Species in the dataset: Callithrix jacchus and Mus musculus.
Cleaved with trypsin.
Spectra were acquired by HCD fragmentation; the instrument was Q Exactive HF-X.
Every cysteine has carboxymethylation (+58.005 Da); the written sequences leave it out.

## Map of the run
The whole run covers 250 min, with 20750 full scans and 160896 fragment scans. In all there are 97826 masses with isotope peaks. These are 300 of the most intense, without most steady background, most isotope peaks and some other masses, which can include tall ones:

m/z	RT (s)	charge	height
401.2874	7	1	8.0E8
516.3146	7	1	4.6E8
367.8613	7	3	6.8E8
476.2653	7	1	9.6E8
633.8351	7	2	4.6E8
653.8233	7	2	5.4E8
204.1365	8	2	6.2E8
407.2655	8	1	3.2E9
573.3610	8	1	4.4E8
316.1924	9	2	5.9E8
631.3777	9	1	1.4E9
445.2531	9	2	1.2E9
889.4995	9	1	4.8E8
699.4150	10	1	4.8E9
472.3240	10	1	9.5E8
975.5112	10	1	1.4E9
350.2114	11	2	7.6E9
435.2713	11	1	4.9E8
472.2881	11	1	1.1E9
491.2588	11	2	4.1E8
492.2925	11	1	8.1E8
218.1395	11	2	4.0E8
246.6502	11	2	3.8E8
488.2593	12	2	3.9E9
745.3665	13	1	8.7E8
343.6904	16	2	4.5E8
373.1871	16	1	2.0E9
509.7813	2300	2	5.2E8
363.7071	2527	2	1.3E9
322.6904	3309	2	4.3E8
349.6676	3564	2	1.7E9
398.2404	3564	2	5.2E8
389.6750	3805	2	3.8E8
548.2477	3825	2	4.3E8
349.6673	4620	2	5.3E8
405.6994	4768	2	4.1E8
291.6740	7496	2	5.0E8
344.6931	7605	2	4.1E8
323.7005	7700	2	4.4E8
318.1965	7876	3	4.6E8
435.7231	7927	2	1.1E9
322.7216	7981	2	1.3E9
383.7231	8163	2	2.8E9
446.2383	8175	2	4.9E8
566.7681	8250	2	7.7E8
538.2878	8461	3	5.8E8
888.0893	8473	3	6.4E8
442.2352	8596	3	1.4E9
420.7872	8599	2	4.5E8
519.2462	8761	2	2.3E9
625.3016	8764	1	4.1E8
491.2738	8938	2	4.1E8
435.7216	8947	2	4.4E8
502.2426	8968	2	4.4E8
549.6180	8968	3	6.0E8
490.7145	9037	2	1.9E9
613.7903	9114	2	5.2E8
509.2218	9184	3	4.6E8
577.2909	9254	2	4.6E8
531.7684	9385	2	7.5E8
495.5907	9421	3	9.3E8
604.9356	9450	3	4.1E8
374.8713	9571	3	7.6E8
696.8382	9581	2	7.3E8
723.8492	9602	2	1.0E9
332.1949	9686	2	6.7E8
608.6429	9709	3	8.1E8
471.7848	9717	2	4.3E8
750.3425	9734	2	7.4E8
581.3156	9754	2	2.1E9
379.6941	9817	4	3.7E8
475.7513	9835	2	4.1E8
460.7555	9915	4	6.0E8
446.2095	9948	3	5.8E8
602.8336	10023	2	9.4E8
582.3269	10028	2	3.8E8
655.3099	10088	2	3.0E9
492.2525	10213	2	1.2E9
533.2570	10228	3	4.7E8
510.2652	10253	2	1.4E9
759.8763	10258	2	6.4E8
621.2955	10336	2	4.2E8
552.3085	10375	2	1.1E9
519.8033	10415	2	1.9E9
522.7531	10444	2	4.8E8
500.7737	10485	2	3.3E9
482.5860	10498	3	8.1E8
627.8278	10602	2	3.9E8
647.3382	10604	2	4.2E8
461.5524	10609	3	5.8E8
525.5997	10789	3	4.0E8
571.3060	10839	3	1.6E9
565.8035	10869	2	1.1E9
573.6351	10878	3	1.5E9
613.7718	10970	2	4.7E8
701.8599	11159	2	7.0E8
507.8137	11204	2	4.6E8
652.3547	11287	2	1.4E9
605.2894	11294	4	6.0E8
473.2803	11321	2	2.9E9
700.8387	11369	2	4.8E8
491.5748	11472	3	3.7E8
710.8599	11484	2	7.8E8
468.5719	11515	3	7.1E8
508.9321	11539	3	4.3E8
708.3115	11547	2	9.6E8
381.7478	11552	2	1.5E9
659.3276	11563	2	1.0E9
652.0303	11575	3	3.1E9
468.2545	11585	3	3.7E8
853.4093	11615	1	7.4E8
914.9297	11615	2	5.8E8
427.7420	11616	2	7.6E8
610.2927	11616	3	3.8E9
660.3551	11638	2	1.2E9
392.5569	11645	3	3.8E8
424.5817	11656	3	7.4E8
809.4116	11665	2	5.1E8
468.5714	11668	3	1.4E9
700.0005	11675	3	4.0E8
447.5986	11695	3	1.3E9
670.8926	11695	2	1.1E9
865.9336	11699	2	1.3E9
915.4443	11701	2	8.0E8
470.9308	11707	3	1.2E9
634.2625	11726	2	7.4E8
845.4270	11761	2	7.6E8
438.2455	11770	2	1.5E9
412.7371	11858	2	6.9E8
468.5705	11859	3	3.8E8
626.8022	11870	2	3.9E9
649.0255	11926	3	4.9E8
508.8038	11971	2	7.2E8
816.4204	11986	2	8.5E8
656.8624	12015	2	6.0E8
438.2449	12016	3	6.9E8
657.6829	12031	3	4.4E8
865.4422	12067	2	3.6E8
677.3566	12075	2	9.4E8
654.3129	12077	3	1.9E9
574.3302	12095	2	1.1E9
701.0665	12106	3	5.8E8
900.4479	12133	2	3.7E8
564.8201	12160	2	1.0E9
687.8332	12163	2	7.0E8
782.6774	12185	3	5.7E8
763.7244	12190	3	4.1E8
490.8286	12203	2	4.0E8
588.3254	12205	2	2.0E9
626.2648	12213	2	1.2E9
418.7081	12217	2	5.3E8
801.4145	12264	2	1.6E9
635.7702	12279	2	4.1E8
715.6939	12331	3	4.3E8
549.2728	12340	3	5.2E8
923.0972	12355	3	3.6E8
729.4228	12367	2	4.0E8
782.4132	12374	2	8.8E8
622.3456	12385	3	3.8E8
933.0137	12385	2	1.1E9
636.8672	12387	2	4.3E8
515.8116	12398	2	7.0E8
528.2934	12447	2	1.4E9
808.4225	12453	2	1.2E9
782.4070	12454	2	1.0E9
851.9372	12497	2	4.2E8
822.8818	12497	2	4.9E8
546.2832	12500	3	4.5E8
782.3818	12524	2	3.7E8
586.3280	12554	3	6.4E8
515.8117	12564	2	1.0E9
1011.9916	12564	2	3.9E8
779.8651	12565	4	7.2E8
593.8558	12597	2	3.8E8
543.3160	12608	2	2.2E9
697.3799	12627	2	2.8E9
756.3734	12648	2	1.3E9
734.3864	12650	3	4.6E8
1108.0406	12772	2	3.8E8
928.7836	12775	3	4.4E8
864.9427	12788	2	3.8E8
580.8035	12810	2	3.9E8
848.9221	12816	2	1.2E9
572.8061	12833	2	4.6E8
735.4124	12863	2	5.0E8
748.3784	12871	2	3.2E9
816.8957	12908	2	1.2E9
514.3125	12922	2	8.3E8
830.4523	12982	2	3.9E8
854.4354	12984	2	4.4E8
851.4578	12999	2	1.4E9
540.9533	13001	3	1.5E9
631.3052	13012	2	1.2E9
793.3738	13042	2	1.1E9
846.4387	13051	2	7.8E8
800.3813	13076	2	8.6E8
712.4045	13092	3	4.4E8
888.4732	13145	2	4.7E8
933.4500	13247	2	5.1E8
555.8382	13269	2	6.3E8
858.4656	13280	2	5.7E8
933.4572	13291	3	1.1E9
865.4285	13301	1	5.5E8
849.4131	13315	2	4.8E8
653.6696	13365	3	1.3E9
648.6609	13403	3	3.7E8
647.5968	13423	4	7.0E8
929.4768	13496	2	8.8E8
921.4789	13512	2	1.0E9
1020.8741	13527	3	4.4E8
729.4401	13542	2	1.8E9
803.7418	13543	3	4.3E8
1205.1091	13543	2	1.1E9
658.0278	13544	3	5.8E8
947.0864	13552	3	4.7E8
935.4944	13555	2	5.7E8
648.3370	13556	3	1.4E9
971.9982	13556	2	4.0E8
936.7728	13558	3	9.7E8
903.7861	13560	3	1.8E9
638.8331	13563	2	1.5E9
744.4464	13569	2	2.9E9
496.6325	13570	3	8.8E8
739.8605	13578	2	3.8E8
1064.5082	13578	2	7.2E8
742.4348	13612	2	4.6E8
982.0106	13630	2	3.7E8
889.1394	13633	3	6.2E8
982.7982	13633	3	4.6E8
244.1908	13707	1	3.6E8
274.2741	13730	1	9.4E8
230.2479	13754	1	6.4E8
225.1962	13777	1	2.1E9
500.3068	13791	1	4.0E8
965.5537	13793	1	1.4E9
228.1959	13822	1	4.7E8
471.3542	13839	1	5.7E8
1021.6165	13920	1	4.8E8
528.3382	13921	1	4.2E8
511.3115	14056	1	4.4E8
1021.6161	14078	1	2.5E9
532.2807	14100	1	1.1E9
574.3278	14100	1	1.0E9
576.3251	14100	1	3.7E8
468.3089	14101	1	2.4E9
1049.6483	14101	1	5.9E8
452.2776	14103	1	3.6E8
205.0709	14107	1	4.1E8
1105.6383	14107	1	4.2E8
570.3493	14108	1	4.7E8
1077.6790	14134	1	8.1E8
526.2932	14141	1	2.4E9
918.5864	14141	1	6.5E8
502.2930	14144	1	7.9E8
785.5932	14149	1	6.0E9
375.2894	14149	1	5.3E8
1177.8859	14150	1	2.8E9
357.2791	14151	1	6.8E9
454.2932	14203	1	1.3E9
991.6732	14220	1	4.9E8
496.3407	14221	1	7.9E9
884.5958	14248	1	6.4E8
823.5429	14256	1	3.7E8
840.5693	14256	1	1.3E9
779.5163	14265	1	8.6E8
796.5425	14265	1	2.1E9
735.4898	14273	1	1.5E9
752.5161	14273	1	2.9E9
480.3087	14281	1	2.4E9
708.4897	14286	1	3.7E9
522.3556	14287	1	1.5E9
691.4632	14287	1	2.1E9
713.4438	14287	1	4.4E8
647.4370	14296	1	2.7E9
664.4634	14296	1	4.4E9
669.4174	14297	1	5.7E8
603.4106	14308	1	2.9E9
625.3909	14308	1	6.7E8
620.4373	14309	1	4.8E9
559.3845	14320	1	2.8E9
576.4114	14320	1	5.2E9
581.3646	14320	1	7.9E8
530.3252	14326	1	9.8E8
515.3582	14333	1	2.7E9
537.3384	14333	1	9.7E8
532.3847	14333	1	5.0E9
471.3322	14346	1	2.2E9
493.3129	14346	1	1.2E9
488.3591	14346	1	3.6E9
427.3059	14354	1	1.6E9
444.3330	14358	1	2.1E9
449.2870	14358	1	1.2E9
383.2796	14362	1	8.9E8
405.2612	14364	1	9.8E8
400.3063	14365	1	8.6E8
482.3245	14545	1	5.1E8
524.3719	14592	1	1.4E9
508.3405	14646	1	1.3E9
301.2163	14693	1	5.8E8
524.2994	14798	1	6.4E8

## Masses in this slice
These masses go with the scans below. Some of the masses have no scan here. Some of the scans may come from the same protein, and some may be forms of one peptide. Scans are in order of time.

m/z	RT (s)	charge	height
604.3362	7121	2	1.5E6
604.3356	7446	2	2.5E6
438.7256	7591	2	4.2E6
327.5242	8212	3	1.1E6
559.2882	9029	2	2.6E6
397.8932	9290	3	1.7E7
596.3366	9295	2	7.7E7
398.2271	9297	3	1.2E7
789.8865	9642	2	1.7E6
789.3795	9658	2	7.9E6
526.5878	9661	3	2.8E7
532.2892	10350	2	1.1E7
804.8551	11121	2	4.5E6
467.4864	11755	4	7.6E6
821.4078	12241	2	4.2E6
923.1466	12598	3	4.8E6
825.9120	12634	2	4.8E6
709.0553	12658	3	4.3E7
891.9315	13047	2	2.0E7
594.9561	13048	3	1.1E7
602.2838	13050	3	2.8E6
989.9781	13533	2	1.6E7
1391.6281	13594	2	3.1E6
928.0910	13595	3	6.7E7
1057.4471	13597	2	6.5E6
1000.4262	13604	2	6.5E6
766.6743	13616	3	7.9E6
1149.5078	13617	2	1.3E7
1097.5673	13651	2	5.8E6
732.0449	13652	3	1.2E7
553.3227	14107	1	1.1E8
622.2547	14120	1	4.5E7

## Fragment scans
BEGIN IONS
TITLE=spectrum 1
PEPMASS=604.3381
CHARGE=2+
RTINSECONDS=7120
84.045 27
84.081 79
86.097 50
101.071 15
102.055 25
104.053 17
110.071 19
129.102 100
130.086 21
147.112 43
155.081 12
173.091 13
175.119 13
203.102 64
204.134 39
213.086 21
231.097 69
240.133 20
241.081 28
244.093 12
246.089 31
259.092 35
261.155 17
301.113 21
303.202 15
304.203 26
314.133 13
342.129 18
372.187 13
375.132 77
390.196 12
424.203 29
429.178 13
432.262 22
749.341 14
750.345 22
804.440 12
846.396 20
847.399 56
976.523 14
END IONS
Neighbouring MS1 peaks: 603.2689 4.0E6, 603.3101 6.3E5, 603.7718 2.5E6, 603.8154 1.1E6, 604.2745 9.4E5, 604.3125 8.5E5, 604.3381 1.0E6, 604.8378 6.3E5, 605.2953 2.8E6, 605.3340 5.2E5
Fragment assignments: {"immonium E-H2O": 84.05, "immonium K-NH3": 84.08, "immonium L/I": 86.10, "immonium E": 102.06, "immonium M": 104.05, "y1-H2O+": 129.10, "y1-NH3+": 130.09, "y1+": 147.11, "b2-H2O+": 240.13}
Assignment: KEVLETITM[+15.9949]K
Reliability: 60%
Other candidates: KMKESLSSIGK 5%
Source protein: CD9 antigen (CD9, A0A8I3W4U1), if the peptide is right

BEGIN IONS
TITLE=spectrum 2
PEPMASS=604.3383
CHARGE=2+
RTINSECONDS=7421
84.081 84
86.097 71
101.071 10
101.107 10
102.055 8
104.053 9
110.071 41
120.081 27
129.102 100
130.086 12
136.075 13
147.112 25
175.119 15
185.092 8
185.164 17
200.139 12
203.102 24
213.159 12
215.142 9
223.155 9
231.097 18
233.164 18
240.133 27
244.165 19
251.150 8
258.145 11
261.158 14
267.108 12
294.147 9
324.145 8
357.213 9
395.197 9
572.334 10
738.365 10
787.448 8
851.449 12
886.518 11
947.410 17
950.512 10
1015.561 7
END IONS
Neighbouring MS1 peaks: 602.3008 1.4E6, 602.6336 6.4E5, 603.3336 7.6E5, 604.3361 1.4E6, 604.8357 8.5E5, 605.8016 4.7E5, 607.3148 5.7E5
Fragment assignments: {"immonium K-NH3": 84.08, "immonium L/I": 86.10, "a1+": 101.11, "immonium E": 102.06, "immonium M": 104.05, "y1-H2O+": 129.10, "y1-NH3+": 130.09, "y1+": 147.11, "b2-H2O+": 240.13, "b2+": 258.15, "y2+": 294.15, "b3+": 357.21, "y3+": 395.20, "precursor-CH4SO++": 572.33, "y6+": 738.37, "y7+": 851.45, "y8-CH4SO+": 886.52, "y8+": 950.51, "y9-CH4SO+": 1015.56}
Assignment: KEVLETITM[+15.9949]K
Reliability: 90%
Other candidates: nothing close
Source protein: CD9 antigen (CD9, A0A8I3W4U1)

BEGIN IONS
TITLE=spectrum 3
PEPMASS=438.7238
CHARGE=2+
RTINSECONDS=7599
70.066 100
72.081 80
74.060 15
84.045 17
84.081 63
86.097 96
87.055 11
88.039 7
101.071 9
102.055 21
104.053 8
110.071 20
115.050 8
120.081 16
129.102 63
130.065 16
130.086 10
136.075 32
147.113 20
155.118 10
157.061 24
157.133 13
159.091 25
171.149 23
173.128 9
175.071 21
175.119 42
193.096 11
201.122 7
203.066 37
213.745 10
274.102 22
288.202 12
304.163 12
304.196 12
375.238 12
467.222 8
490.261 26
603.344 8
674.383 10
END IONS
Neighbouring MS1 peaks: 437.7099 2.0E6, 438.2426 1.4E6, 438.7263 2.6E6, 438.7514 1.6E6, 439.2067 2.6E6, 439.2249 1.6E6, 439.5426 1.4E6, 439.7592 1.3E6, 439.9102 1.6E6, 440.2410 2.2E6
Fragment assignments: {"immonium L/I": 86.10, "immonium D": 88.04, "a2+": 175.07, "y1+": 175.12, "b2+": 203.07, "b3+": 274.10, "y2+": 288.20, "y3+": 375.24, "y4+": 490.26, "y5+": 603.34, "y6+": 674.38}
Assignment: SDALDSLR
Reliability: 99%
Other candidates: nothing close
Source protein: Glycerophosphocholine cholinephosphodiesterase ENPP6 (ENPP6, F7IQ22)

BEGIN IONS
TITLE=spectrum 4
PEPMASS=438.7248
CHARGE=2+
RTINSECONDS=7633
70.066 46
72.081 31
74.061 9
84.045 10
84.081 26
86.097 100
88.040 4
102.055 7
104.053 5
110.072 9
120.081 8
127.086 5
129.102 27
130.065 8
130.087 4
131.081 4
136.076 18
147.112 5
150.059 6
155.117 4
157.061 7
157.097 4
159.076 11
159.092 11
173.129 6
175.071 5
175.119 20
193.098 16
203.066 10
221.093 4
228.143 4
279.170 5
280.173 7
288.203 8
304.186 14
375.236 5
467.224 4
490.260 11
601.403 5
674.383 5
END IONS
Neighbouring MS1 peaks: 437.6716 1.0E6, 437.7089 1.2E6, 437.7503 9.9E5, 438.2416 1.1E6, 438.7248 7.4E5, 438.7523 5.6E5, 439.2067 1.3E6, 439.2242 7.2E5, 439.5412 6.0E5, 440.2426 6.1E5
The same precursor as scan 3. The peaks in common include scan 3's b2+, y1+, y2+, y3+, y4+ and y6+.
Fragment assignments: {"immonium L/I": 86.10, "immonium D": 88.04, "a2+": 175.07, "y1+": 175.12, "b2+": 203.07, "y2+": 288.20, "y3+": 375.24, "y4+": 490.26, "y6+": 674.38}
Assignment: SDALDSLR
Reliability: 80%
Other candidates: nothing close
Source protein: Glycerophosphocholine cholinephosphodiesterase ENPP6 (ENPP6, F7IQ22), if the peptide is right

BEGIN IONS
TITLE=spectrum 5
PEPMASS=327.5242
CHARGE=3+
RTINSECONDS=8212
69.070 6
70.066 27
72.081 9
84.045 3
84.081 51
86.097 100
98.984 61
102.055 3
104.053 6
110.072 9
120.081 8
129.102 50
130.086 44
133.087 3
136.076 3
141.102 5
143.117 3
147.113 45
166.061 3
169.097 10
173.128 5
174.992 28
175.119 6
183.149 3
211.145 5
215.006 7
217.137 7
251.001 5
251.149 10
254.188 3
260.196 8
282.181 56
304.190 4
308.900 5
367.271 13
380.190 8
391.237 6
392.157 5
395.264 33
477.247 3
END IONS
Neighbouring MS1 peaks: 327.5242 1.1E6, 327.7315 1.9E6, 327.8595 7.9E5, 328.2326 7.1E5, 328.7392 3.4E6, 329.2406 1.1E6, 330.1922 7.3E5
Fragment assignments: {"immonium P": 70.07, "immonium E-H2O": 84.05, "immonium K-NH3": 84.08, "immonium L/I": 86.10, "immonium E": 102.06, "immonium M": 104.05, "immonium H": 110.07, "y1-H2O+": 129.10, "y1-NH3+": 130.09, "y1+": 147.11, "b2+": 251.15, "y2+": 260.20, "b3+": 380.19, "y3+": 391.24, "b4+": 477.25}
Assignment: IHEPIMLK
Reliability: 85%
Other candidates: nothing close
Source protein: Eukaryotic translation initiation factor 3 subunit A (EIF3A, F7F9K3)

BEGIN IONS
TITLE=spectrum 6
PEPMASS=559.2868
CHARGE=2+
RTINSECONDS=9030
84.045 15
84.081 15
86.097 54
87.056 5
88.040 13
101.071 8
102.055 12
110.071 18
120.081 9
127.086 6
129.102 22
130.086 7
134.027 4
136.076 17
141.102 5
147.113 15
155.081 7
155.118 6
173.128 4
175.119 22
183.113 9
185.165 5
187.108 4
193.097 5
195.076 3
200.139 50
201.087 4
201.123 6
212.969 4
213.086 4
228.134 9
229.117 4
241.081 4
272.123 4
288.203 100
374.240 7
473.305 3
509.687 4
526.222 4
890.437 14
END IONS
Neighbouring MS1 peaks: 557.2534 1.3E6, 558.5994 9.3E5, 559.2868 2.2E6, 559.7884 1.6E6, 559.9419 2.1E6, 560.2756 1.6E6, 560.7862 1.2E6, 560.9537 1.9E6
Fragment assignments: {"immonium Q-NH3": 84.05, "immonium K-NH3": 84.08, "immonium L/I": 86.10, "a1+": 87.06, "immonium Q": 101.07, "y1-H2O+": 129.10, "y1-NH3+": 130.09, "y1+": 147.11, "a2+": 200.14, "b2+": 228.13, "y3+": 374.24, "y4+": 473.31, "y7+": 890.44}
Assignment: NICQQVNIK
Reliability: 99%
Other candidates: nothing close
Source protein: Eukaryotic translation initiation factor 3 subunit A (EIF3A, F7F9K3)

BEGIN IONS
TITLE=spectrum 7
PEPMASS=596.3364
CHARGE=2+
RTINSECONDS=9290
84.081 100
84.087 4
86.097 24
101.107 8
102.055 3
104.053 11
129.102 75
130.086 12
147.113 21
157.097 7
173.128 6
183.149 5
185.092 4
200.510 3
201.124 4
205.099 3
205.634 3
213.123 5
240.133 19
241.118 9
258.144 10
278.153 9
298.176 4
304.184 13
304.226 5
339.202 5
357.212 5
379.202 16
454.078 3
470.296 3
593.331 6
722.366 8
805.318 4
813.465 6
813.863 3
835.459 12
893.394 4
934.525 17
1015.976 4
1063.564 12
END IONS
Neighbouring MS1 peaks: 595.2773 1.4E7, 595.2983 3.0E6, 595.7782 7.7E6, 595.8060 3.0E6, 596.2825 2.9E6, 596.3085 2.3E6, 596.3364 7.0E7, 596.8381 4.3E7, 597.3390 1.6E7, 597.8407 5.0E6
Relative to scan 2, the neutral mass is about 16.00 Da lighter. Recurring here: scan 2's b2+, b3+ and y1+. Shifted by that mass: scan 2's y3+ to 379.20, y6+ to 722.37, y7+ to 835.46, y8+ to 934.53.
Fragment assignments: {"immonium K-NH3": 84.08, "immonium L/I": 86.10, "a1+": 101.11, "immonium E": 102.06, "immonium M": 104.05, "y1-H2O+": 129.10, "y1-NH3+": 130.09, "y1+": 147.11, "b2-H2O+": 240.13, "b2-NH3+": 241.12, "b2+": 258.14, "y2+": 278.15, "b3-H2O+": 339.20, "b3+": 357.21, "y3+": 379.20, "b4+": 470.30, "y5+": 593.33, "y6+": 722.37, "b7+": 813.47, "y7+": 835.46, "y8+": 934.53, "y9+": 1063.56}
Assignment: KEVLETITMK
Reliability: 99%
Other candidates: nothing close
Source protein: CD9 antigen (CD9, A0A8I3W4U1)

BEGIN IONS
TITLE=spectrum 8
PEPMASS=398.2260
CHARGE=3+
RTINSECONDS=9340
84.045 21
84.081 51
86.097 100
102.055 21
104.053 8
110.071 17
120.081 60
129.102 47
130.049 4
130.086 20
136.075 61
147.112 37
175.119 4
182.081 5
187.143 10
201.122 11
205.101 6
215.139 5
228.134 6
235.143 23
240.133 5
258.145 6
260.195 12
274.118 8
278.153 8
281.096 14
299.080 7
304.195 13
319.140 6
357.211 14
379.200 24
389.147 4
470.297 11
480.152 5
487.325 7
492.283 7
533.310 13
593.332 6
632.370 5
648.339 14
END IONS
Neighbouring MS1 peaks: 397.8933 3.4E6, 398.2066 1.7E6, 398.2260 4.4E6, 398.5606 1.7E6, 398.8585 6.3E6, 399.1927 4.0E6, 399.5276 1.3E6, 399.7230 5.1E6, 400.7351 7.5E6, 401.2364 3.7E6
Fragment assignments: {"immonium E-H2O": 84.05, "immonium K-NH3": 84.08, "immonium L/I": 86.10, "immonium E": 102.06, "immonium M": 104.05, "y1-H2O+": 129.10, "y1-NH3+": 130.09, "y1+": 147.11, "b2-H2O+": 240.13, "b2+": 258.15, "y2+": 278.15, "b3+": 357.21, "y3+": 379.20, "b4+": 470.30, "y4+": 492.28, "y5+": 593.33}
Assignment: KEVLETITMK at M+1
Reliability: 99%
Other candidates: nothing close
Source protein: CD9 antigen (CD9, A0A8I3W4U1)

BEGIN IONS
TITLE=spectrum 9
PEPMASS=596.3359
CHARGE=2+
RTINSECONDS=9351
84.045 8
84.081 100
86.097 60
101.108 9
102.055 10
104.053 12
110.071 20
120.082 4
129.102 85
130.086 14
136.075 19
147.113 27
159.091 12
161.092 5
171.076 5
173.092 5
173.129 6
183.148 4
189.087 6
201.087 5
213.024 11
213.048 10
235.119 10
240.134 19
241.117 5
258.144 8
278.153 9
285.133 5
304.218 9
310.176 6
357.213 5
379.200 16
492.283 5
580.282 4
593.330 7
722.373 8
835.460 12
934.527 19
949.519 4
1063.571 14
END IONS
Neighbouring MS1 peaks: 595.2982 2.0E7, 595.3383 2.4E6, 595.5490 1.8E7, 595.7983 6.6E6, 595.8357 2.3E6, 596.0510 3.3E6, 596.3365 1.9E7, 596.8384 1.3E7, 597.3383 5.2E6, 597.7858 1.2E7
Same precursor as scan 7. The peaks in common include scan 7's y1+, y2+, y3+, y5+, y6+, y7+, y8+ and y9+.
Fragment assignments: {"immonium E-H2O": 84.05, "immonium K-NH3": 84.08, "immonium L/I": 86.10, "a1+": 101.11, "immonium E": 102.06, "immonium M": 104.05, "y1-H2O+": 129.10, "y1-NH3+": 130.09, "y1+": 147.11, "b2-H2O+": 240.13, "b2-NH3+": 241.12, "b2+": 258.14, "y2+": 278.15, "b3+": 357.21, "y3+": 379.20, "y4+": 492.28, "y5+": 593.33, "y6+": 722.37, "y7+": 835.46, "y8+": 934.53, "y9+": 1063.57}
Assignment: KEVLETITMK
Reliability: 99%
Other candidates: nothing close
Source protein: CD9 antigen (CD9, A0A8I3W4U1)

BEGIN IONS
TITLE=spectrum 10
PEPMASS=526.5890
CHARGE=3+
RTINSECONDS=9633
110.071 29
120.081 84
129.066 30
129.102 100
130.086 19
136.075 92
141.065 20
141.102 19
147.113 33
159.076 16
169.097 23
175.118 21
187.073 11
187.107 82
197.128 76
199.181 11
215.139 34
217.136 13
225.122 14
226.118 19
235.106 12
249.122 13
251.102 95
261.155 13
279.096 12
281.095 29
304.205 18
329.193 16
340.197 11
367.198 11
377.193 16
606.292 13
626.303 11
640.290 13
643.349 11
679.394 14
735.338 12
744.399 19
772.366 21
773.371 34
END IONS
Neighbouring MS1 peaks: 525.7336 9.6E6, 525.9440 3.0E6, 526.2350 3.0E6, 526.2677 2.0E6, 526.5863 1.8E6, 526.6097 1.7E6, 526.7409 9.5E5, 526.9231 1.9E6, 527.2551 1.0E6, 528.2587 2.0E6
Fragment assignments: {"immonium F": 120.08, "y1-H2O+": 129.10, "y1-NH3+": 130.09, "immonium Y": 136.08, "y1+": 147.11, "a2+": 215.14, "b2-H2O+": 225.12, "y2+": 261.16, "y5+": 640.29}
Assignment: EIQEFYKDTYNK
Reliability: 90%
Other candidates: nothing close
Source protein: CD9 antigen (CD9, A0A8I3W4U1)

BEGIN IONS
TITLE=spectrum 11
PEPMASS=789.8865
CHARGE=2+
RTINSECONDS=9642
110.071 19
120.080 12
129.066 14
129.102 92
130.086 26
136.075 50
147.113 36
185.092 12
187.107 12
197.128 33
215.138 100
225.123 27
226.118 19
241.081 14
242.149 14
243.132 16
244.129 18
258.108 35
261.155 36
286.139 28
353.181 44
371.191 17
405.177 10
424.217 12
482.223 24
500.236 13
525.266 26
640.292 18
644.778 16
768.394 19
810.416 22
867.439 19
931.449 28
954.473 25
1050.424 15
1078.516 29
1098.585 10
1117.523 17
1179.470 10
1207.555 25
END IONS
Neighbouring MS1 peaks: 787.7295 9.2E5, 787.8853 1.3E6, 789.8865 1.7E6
Fragment assignments: {"immonium F": 120.08, "y1-H2O+": 129.10, "y1-NH3+": 130.09, "immonium Y": 136.08, "y1+": 147.11, "a2+": 215.14, "b2-H2O+": 225.12, "int IQ": 242.15, "b2+": 243.13, "y2-NH3+": 244.13, "int QE": 258.11, "y2+": 261.16, "b3-H2O+": 353.18, "b3+": 371.19, "int QEF": 405.18, "y3+": 424.22, "b4-H2O+": 482.22, "b4+": 500.24, "y4+": 525.27, "y5+": 640.29, "y6+": 768.39, "y7+": 931.45, "y8+": 1078.52, "y9+": 1207.56}
Assignment: EIQEFYKDTYNK at M+1
Reliability: 90%
Other candidates: nothing close
Source protein: CD9 antigen (CD9, A0A8I3W4U1)

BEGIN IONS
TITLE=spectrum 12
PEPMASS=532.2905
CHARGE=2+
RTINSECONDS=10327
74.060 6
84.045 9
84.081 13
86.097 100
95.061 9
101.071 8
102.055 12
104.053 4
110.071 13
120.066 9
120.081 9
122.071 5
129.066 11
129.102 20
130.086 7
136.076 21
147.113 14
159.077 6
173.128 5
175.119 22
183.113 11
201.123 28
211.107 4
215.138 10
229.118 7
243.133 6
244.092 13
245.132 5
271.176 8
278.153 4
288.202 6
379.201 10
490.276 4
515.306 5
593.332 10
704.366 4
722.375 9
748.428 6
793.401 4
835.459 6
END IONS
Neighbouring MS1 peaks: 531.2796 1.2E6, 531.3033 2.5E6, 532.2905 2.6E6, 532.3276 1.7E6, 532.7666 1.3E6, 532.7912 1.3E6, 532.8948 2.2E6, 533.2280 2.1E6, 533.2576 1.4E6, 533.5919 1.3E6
Relative to scan 9, this peptide measures about 128.09 Da lighter. Shared peaks include scan 9's y1+, y2+, y3+, y5+, y6+ and y7+. Moved by the same mass: that scan's b3+ to 229.12 (b2+ here).
Fragment assignments: {"immonium T": 74.06, "immonium E-H2O": 84.05, "immonium K-NH3": 84.08, "immonium L/I": 86.10, "a1+": 102.06, "immonium M": 104.05, "y1-H2O+": 129.10, "y1-NH3+": 130.09, "y1+": 147.11, "a2+": 201.12, "b2-H2O+": 211.11, "int TI": 215.14, "b2+": 229.12, "int LE": 243.13, "y2+": 278.15, "y3+": 379.20, "y5+": 593.33, "y6-H2O+": 704.37, "y6+": 722.38, "y7+": 835.46}
Assignment: EVLETITMK
Reliability: 99%
Other candidates: nothing close
Source protein: CD9 antigen (CD9, A0A8I3W4U1)

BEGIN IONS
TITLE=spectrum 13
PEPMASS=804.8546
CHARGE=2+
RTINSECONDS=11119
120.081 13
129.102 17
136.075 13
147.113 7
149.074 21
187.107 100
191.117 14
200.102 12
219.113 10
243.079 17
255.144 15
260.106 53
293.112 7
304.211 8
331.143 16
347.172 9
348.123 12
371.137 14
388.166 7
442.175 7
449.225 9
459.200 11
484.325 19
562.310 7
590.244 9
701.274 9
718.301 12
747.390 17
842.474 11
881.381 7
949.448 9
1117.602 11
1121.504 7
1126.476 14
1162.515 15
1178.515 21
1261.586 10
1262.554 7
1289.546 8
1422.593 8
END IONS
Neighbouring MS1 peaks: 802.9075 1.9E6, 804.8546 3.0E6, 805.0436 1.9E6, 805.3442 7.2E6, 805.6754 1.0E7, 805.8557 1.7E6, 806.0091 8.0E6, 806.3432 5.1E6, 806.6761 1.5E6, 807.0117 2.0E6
Fragment assignments: {"immonium F": 120.08, "immonium Y": 136.08, "y2+": 187.11, "a2+": 191.12, "b2+": 219.11, "b3+": 347.17, "y3+": 348.12, "b10+": 1162.52, "b11+": 1261.59, "b12+": 1422.59}
Assignment: AFQYVETHGEVCPA
Reliability: 80%
Other candidates: nothing close
Source protein: Thioredoxin-dependent peroxide reductase, mitochondrial (PRDX3, F7D6R2), if the peptide is right

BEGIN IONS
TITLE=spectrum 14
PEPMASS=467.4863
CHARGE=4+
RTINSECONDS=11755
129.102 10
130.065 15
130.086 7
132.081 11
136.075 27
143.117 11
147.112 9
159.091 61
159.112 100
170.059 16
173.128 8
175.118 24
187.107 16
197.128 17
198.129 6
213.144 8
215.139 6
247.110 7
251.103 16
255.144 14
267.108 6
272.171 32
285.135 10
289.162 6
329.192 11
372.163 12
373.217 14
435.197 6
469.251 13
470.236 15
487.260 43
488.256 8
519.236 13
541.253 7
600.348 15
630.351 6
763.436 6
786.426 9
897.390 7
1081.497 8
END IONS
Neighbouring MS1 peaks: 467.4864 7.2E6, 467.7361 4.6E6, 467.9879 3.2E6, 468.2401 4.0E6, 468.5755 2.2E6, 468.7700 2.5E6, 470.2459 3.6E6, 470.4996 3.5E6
Fragment assignments: {"immonium W": 159.09, "a2+": 159.11, "y1+": 175.12, "b2+": 187.11, "y2-NH3+": 255.14, "y2+": 272.17, "int HF": 285.14, "int SHF": 372.16, "y3+": 373.22, "y4-H2O+": 469.25, "y4-NH3+": 470.24, "y4+": 487.26, "b10++": 541.25, "y5+": 600.35, "y6+": 786.43, "b8+": 897.39, "b10+": 1081.50}
Assignment: SVDSHFSHLAWINTPR
Reliability: 99%
Other candidates: nothing close
Source protein: Thioredoxin-dependent peroxide reductase, mitochondrial (PRDX3, F7D6R2)

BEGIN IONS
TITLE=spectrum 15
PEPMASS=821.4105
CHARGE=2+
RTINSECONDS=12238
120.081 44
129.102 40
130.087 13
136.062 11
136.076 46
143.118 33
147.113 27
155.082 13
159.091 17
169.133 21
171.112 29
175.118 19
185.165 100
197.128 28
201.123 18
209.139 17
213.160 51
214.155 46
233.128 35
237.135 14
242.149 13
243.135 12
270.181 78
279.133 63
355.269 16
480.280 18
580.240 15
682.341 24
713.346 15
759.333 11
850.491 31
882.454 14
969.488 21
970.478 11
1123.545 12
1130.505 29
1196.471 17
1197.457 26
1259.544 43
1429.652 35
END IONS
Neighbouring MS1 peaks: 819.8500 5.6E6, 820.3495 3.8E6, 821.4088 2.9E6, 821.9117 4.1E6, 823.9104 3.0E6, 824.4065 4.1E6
Fragment assignments: {"y1-H2O+": 129.10, "y1-NH3+": 130.09, "immonium Y": 136.08, "int IG-CO": 143.12, "y1+": 147.11, "int IG": 171.11, "a2+": 185.17, "int SI": 201.12, "b2+": 213.16, "int IE": 243.14, "b3+": 270.18, "y4+": 480.28, "y6+": 682.34, "y8+": 882.45, "y9+": 969.49, "y10+": 1130.51, "y11+": 1259.54, "y13+": 1429.65}
Assignment: VIGIECSSISDYAVK
Reliability: 90%
Other candidates: nothing close
Source protein: Protein arginine N-methyltransferase 1 (Prmt1, Q9JIF0, Mus musculus)

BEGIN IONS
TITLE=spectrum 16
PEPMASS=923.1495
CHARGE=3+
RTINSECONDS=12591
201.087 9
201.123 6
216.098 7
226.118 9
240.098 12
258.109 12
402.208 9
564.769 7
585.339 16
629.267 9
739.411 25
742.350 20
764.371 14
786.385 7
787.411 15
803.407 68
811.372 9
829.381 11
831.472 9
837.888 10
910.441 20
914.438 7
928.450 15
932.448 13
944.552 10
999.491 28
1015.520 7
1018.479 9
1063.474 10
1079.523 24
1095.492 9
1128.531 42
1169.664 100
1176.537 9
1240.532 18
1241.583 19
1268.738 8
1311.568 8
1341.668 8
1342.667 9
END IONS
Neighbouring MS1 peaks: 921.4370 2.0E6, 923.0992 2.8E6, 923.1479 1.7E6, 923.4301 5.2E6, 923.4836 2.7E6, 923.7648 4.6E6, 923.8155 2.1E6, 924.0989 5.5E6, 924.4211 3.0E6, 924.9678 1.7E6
Fragment assignments: {"b2-H2O+": 240.10, "b2+": 258.11, "y10++": 585.34, "y7+": 831.47, "y8+": 944.55, "y10+": 1169.66, "y11+": 1268.74}
Assignment: EQPEKEPELQQYVPQLQSNTILR
Reliability: 60%
Other candidates: nothing close
Source protein: Eukaryotic translation initiation factor 3 subunit A (EIF3A, F7F9K3), if the peptide is right
Likely also present: AYHEQLSVAEITNACFEPANQM[+15.9949]VK, charge 3, m/z 923.09; its peaks: b5+ 629.27, b6+ 742.35, y7+ 803.41, b8+ 928.45, y8+ 932.45, b9+ 999.49, y9+ 1079.52, b10+ 1128.53, y10+ 1240.53, y11+ 1311.57, b12+ 1342.67

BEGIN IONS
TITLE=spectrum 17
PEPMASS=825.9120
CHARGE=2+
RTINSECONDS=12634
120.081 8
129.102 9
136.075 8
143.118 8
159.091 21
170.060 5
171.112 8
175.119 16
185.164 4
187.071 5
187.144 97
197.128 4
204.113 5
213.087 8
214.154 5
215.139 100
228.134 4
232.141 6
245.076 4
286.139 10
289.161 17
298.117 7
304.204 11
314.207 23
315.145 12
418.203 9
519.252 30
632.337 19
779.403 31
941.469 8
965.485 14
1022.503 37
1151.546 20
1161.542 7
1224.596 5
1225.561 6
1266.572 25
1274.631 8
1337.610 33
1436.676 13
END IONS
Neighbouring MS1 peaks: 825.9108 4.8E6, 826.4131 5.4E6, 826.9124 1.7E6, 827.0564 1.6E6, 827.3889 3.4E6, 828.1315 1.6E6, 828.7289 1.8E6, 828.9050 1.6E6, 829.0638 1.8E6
Fragment assignments: {"immonium F": 120.08, "int VA-CO": 143.12, "immonium W": 159.09, "int VA": 171.11, "y1+": 175.12, "int AD": 187.07, "a2+": 187.14, "b2-H2O+": 197.13, "b2+": 215.14, "int DE": 245.08, "int VAD": 286.14, "y2+": 289.16, "b3+": 314.21, "y3+": 418.20, "y4+": 519.25, "y5+": 632.34, "y6+": 779.40, "y7+": 965.49, "y8+": 1022.50, "y9+": 1151.55, "y10+": 1266.57, "y11+": 1337.61, "y12+": 1436.68}
Assignment: TLVADEGWFITENR
Reliability: 99%
Other candidates: nothing close
Source protein: Glycerophosphocholine cholinephosphodiesterase ENPP6 (ENPP6, F7IQ22)

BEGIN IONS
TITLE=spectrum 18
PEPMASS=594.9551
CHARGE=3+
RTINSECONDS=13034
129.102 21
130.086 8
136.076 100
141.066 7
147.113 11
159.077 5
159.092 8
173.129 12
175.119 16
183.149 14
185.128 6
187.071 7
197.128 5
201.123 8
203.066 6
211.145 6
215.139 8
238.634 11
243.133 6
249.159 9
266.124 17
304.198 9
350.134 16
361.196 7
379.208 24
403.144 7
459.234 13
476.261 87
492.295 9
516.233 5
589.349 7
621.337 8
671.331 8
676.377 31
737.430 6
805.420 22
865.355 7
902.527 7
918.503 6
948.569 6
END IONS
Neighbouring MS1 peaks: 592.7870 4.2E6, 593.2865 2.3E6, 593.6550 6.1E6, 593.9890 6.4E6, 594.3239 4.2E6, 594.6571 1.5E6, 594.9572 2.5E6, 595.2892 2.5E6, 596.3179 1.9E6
Fragment assignments: {"immonium Y": 136.08, "a2+": 159.08, "int IS-CO": 173.13, "y1+": 175.12, "int LP-CO": 183.15, "int AL": 185.13, "b2+": 187.07, "int IS": 201.12, "int SD": 203.07, "int LP": 211.15, "int LE-CO": 215.14, "y4++": 238.63, "int LE": 243.13, "b3+": 350.13, "y3-H2O+": 361.20, "y3+": 379.21, "int SDEA": 403.14, "y4-NH3+": 459.23, "y4+": 476.26, "y5+": 589.35, "y6+": 676.38, "y7+": 805.42, "b8+": 865.36, "y8+": 918.50}
Assignment: ADYISDEALESLPGFR
Reliability: 99%
Other candidates: nothing close
Source protein: Glycerophosphocholine cholinephosphodiesterase ENPP6 (ENPP6, F7IQ22)

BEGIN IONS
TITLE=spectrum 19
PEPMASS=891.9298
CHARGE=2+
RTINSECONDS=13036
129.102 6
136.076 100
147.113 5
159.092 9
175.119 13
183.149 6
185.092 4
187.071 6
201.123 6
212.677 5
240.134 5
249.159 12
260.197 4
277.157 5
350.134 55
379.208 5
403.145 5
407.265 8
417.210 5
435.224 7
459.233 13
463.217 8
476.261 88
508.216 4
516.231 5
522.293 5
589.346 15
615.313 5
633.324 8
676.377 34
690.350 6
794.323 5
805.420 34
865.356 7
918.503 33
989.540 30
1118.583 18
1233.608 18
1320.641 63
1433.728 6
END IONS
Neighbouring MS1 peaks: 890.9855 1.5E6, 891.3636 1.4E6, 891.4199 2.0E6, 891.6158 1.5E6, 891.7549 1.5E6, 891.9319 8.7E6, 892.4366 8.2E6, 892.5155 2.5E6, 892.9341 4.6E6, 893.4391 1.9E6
The same neutral mass as scan 18, in a different charge state and at about the same time. The peaks in common include that scan's b8+, y1+, y3+, y4+, y5+, y6+, y7+ and y8+.
Fragment assignments: {"immonium Y": 136.08, "y1+": 175.12, "b2+": 187.07, "int IS": 201.12, "b3+": 350.13, "y3+": 379.21, "int SDEA": 403.15, "a4+": 435.22, "y4-NH3+": 459.23, "b4+": 463.22, "y4+": 476.26, "y5+": 589.35, "y6+": 676.38, "b7+": 794.32, "y7+": 805.42, "b8+": 865.36, "y8+": 918.50, "y9+": 989.54, "y10+": 1118.58, "y11+": 1233.61, "y12+": 1320.64, "y13+": 1433.73}
Assignment: ADYISDEALESLPGFR
Reliability: 99%
Other candidates: nothing close
Source protein: Glycerophosphocholine cholinephosphodiesterase ENPP6 (ENPP6, F7IQ22)

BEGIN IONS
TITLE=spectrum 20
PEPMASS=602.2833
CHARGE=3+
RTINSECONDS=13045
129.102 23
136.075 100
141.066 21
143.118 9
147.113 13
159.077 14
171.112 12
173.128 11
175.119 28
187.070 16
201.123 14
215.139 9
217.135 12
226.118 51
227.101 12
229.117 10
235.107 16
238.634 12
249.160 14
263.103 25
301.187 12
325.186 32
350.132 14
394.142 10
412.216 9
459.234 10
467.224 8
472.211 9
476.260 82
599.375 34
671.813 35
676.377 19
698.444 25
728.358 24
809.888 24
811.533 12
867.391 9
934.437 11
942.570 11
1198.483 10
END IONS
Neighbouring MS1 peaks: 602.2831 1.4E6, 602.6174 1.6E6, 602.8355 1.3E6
Fragment assignments: {"immonium Y": 136.08, "a2+": 159.08, "int IS-CO": 173.13, "y1+": 175.12, "b2+": 187.07, "int IS": 201.12, "y4++": 238.63, "b3+": 350.13, "y4-NH3+": 459.23, "y4+": 476.26, "y12++": 671.81, "y6+": 676.38, "y13++": 728.36, "y14++": 809.89, "y15++": 867.39, "b11-H2O+": 1198.48}
Assignment: ADYISDEALESLPGFR with a sodium ion in place of a proton (+21.982 Da); the site is not settled
Reliability: 40%
Other candidates: nothing close
Source protein: Glycerophosphocholine cholinephosphodiesterase ENPP6 (ENPP6, F7IQ22), if the peptide is right

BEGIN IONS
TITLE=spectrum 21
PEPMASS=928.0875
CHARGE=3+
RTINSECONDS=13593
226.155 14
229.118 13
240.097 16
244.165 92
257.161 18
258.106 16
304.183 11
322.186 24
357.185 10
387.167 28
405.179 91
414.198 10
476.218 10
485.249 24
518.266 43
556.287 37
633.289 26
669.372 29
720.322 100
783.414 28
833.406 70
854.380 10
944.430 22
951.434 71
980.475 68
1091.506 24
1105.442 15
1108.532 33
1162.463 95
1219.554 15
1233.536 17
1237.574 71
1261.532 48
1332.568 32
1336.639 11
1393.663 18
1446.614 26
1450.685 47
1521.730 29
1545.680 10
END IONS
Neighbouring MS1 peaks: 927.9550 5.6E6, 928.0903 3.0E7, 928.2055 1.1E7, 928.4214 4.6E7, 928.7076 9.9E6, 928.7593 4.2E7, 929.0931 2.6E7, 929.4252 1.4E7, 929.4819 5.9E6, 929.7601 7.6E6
Fragment assignments: {"y2-H2O+": 226.16, "int VE": 229.12, "int EQ-H2O": 240.10, "y2+": 244.17, "int EQ": 258.11, "b3+": 322.19, "y3-H2O+": 387.17, "y3+": 405.18, "int GVEQ": 414.20, "b4+": 485.25, "y4+": 518.27, "b5+": 556.29, "y5+": 633.29, "b6+": 669.37, "y6+": 720.32, "b7+": 783.41, "y7+": 833.41, "b8+": 944.43, "y8+": 980.48, "y9-NH3+": 1091.51, "b9+": 1105.44, "y9+": 1108.53, "b10+": 1162.46, "y10-H2O+": 1219.55, "a11+": 1233.54, "y10+": 1237.57, "b11+": 1261.53, "b12+": 1332.57, "y11+": 1336.64, "y12+": 1393.66, "b14+": 1446.61, "y13+": 1450.69, "y14+": 1521.73, "b15+": 1545.68}
Assignment: AIHYALNCCGVAGGVEQFISDICPK
Reliability: 99%
Other candidates: nothing close
Source protein: CD9 antigen (CD9, A0A8I3W4U1)

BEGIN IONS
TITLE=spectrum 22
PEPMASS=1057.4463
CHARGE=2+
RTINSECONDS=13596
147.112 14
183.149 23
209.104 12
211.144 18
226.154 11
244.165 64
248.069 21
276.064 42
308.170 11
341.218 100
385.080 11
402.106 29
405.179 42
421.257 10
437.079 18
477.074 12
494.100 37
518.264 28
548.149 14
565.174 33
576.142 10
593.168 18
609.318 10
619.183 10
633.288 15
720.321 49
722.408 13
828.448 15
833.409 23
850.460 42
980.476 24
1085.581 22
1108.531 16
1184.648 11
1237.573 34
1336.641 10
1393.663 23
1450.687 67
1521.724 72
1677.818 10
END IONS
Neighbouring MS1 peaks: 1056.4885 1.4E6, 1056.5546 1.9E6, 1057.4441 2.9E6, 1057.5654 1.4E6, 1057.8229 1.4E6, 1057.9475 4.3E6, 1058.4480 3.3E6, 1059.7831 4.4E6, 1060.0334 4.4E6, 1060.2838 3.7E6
Against scan 21, this peptide measures about 668.36 Da lighter. Shared peaks include scan 21's y7+, y8+, y9+, y10+, y11+, y12+, y13+ and y14+. Moved by the same mass: scan 21's b8+ to 276.06 (b2+ here), b9+ to 437.08 (b3+ here), b10+ to 494.10 (b4+ here), b11+ to 593.17 (b5+ here).
Fragment assignments: {"y1+": 147.11, "y2-H2O+": 226.15, "y2+": 244.17, "a2+": 248.07, "b2+": 276.06, "y3+": 405.18, "b3+": 437.08, "b4-NH3+": 477.07, "b4+": 494.10, "y4+": 518.26, "a5+": 565.17, "b5-NH3+": 576.14, "b5+": 593.17, "y5+": 633.29, "y6+": 720.32, "y7+": 833.41, "y8+": 980.48, "y9+": 1108.53, "y10+": 1237.57, "y11+": 1336.64, "y12+": 1393.66, "y13+": 1450.69, "y14+": 1521.72, "y16+": 1677.82}
Assignment: NCCGVAGGVEQFISDICPK
Reliability: 99%
Other candidates: nothing close
Source protein: CD9 antigen (CD9, A0A8I3W4U1)

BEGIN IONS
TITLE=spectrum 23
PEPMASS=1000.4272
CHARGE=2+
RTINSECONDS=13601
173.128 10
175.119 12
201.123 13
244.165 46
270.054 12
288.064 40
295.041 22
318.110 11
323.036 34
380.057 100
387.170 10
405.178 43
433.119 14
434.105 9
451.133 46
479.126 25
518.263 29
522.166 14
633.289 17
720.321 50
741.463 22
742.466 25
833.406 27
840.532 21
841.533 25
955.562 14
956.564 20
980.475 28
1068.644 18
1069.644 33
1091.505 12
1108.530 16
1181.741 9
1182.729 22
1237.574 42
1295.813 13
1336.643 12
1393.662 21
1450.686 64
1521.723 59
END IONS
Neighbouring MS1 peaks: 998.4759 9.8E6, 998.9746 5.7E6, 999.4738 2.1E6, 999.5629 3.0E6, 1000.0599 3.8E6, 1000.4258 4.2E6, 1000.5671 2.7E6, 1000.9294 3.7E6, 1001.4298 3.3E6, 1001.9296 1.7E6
Relative to scan 22, the neutral mass is about 114.04 Da lighter. Shared peaks include that scan's y7+, y8+, y9+, y10+, y11+, y12+, y13+ and y14+. Shifted by that mass: that scan's b3+ to 323.04 (b2+ here), b4+ to 380.06 (b3+ here), b5+ to 479.13 (b4+ here).
Fragment assignments: {"int IS-CO": 173.13, "int IS": 201.12, "y2+": 244.17, "a2+": 295.04, "int CGV": 318.11, "b2+": 323.04, "b3+": 380.06, "y3-H2O+": 387.17, "y3+": 405.18, "a4+": 451.13, "b4+": 479.13, "y4+": 518.26, "y5+": 633.29, "y6+": 720.32, "y7+": 833.41, "y8+": 980.48, "y9-NH3+": 1091.51, "y9+": 1108.53, "y10+": 1237.57, "y11+": 1336.64, "y12+": 1393.66, "y13+": 1450.69, "y14+": 1521.72}
Assignment: CCGVAGGVEQFISDICPK
Reliability: 99%
Other candidates: nothing close
Source protein: CD9 antigen (CD9, A0A8I3W4U1)

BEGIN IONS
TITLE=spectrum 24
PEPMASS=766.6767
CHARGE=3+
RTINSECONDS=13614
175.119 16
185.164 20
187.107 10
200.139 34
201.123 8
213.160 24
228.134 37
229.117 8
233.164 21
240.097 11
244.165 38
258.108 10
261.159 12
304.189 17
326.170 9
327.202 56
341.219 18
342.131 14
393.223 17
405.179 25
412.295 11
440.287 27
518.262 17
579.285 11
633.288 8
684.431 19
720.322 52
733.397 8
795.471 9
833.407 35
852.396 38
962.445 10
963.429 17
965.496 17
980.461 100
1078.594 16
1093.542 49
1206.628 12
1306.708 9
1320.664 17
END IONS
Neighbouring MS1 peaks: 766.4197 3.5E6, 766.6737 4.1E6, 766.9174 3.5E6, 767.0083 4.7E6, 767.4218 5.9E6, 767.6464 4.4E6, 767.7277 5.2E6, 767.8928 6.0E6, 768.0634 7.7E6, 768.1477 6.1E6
Compared with scan 22, the neutral mass is about 184.13 Da heavier. Recurring here: scan 22's y2+, y3+, y4+, y5+, y6+ and y7+.
Fragment assignments: {"int GVA": 228.13, "y2+": 244.17, "y3+": 405.18, "y4+": 518.26, "y5+": 633.29, "y6+": 720.32, "y7+": 833.41}
Assignment: ALNCCGVAGGVEQFISDICPK
Reliability: 90%
Other candidates: nothing close
Source protein: CD9 antigen (CD9, A0A8I3W4U1)

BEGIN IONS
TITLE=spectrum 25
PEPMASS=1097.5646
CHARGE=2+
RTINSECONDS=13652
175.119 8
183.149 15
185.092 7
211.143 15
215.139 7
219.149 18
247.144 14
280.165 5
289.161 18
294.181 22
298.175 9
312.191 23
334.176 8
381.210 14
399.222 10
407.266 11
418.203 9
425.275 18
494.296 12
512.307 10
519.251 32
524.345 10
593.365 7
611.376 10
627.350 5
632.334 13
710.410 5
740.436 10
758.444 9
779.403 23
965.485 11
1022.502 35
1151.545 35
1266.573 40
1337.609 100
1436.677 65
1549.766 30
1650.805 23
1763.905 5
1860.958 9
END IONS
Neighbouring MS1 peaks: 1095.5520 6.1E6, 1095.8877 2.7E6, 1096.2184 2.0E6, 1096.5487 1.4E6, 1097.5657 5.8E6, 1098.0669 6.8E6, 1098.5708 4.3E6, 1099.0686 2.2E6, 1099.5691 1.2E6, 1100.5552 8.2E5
Compared with scan 17, this peptide measures about 543.31 Da heavier. The peaks in common include scan 17's y5+, y6+, y7+, y8+, y9+, y10+, y11+ and y12+. Moved by the same mass: scan 17's b2+ to 758.44 (b7+ here).
Fragment assignments: {"y1+": 175.12, "int PL-CO": 183.15, "int SP": 185.09, "int PL": 211.14, "int LT": 215.14, "a2+": 219.15, "b2+": 247.14, "int SPL-H2O": 280.17, "y2+": 289.16, "int PLT-H2O": 294.18, "int SPL": 298.18, "int PLT": 312.19, "b3+": 334.18, "int SPLT": 399.22, "y3+": 418.20, "int PLTL": 425.28, "y4+": 519.25, "int PLTLV": 524.35, "b6-H2O+": 627.35, "y5+": 632.33, "b7-H2O+": 740.44, "b7+": 758.44, "y6+": 779.40, "y7+": 965.49, "y8+": 1022.50, "y9+": 1151.55, "y10+": 1266.57, "y11+": 1337.61, "y12+": 1436.68, "y13+": 1549.77, "y14+": 1650.81, "y15+": 1763.91, "y16+": 1860.96}
Assignment: FVSPLTLVADEGWFITENR
Reliability: 99%
Other candidates: nothing close
Source protein: Glycerophosphocholine cholinephosphodiesterase ENPP6 (ENPP6, F7IQ22)

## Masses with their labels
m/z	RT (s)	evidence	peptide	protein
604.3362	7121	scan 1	KEVLETITM[+15.9949]K (uncertain)	CD9, if the peptide is right
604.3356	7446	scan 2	KEVLETITM[+15.9949]K	CD9
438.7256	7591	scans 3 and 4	SDALDSLR	ENPP6
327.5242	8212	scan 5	IHEPIMLK	EIF3A
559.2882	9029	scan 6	NICQQVNIK	EIF3A
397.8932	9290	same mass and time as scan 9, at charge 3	KEVLETITMK	CD9
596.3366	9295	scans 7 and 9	KEVLETITMK	CD9
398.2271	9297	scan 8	KEVLETITMK at M+1	CD9
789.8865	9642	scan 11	EIQEFYKDTYNK at M+1	CD9
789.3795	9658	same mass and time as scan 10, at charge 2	EIQEFYKDTYNK	CD9
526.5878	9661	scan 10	EIQEFYKDTYNK	CD9
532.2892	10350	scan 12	EVLETITMK	CD9
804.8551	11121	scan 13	AFQYVETHGEVCPA (uncertain)	PRDX3, if the peptide is right
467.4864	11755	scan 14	SVDSHFSHLAWINTPR	PRDX3
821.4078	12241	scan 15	VIGIECSSISDYAVK	Prmt1
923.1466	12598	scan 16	EQPEKEPELQQYVPQLQSNTILR (uncertain)	EIF3A, if the peptide is right
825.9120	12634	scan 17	TLVADEGWFITENR	ENPP6
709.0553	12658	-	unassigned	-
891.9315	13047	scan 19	ADYISDEALESLPGFR	ENPP6
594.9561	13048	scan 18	ADYISDEALESLPGFR	ENPP6
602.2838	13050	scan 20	ADYISDEALESLPGFR plus a sodium ion in place of a proton (+21.982 Da), site not determined (only a guess)	ENPP6, if the peptide is right
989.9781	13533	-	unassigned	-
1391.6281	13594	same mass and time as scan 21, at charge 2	AIHYALNCCGVAGGVEQFISDICPK	CD9
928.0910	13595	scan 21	AIHYALNCCGVAGGVEQFISDICPK	CD9
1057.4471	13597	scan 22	NCCGVAGGVEQFISDICPK	CD9
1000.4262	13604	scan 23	CCGVAGGVEQFISDICPK	CD9
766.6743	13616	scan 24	ALNCCGVAGGVEQFISDICPK	CD9
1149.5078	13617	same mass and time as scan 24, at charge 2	ALNCCGVAGGVEQFISDICPK	CD9
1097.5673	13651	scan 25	FVSPLTLVADEGWFITENR	ENPP6
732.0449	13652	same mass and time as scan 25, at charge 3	FVSPLTLVADEGWFITENR	ENPP6
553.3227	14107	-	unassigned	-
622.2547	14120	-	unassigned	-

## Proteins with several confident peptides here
- Scans 2, 7, 8, 9, 10, 11, 12, 21, 22, 23 and 24: 7 peptides of CD9 antigen (CD9, A0A8I3W4U1). These scans cover residues 120-131 and 145-179 of its 267 residues. Scan 1 may belong here too.
- Scans 3, 17, 18, 19 and 25: 4 peptides of Glycerophosphocholine cholinephosphodiesterase ENPP6 (ENPP6, F7IQ22). These scans cover residues 36-51, 171-178 and 315-333 of its 440 residues. Scans 4 and 20 may belong here too.
- Scans 5 and 6: 2 peptides of Eukaryotic translation initiation factor 3 subunit A (EIF3A, F7F9K3). These scans cover residues 46-53 and 76-84 of its 1364 residues. Scan 16 may belong here too.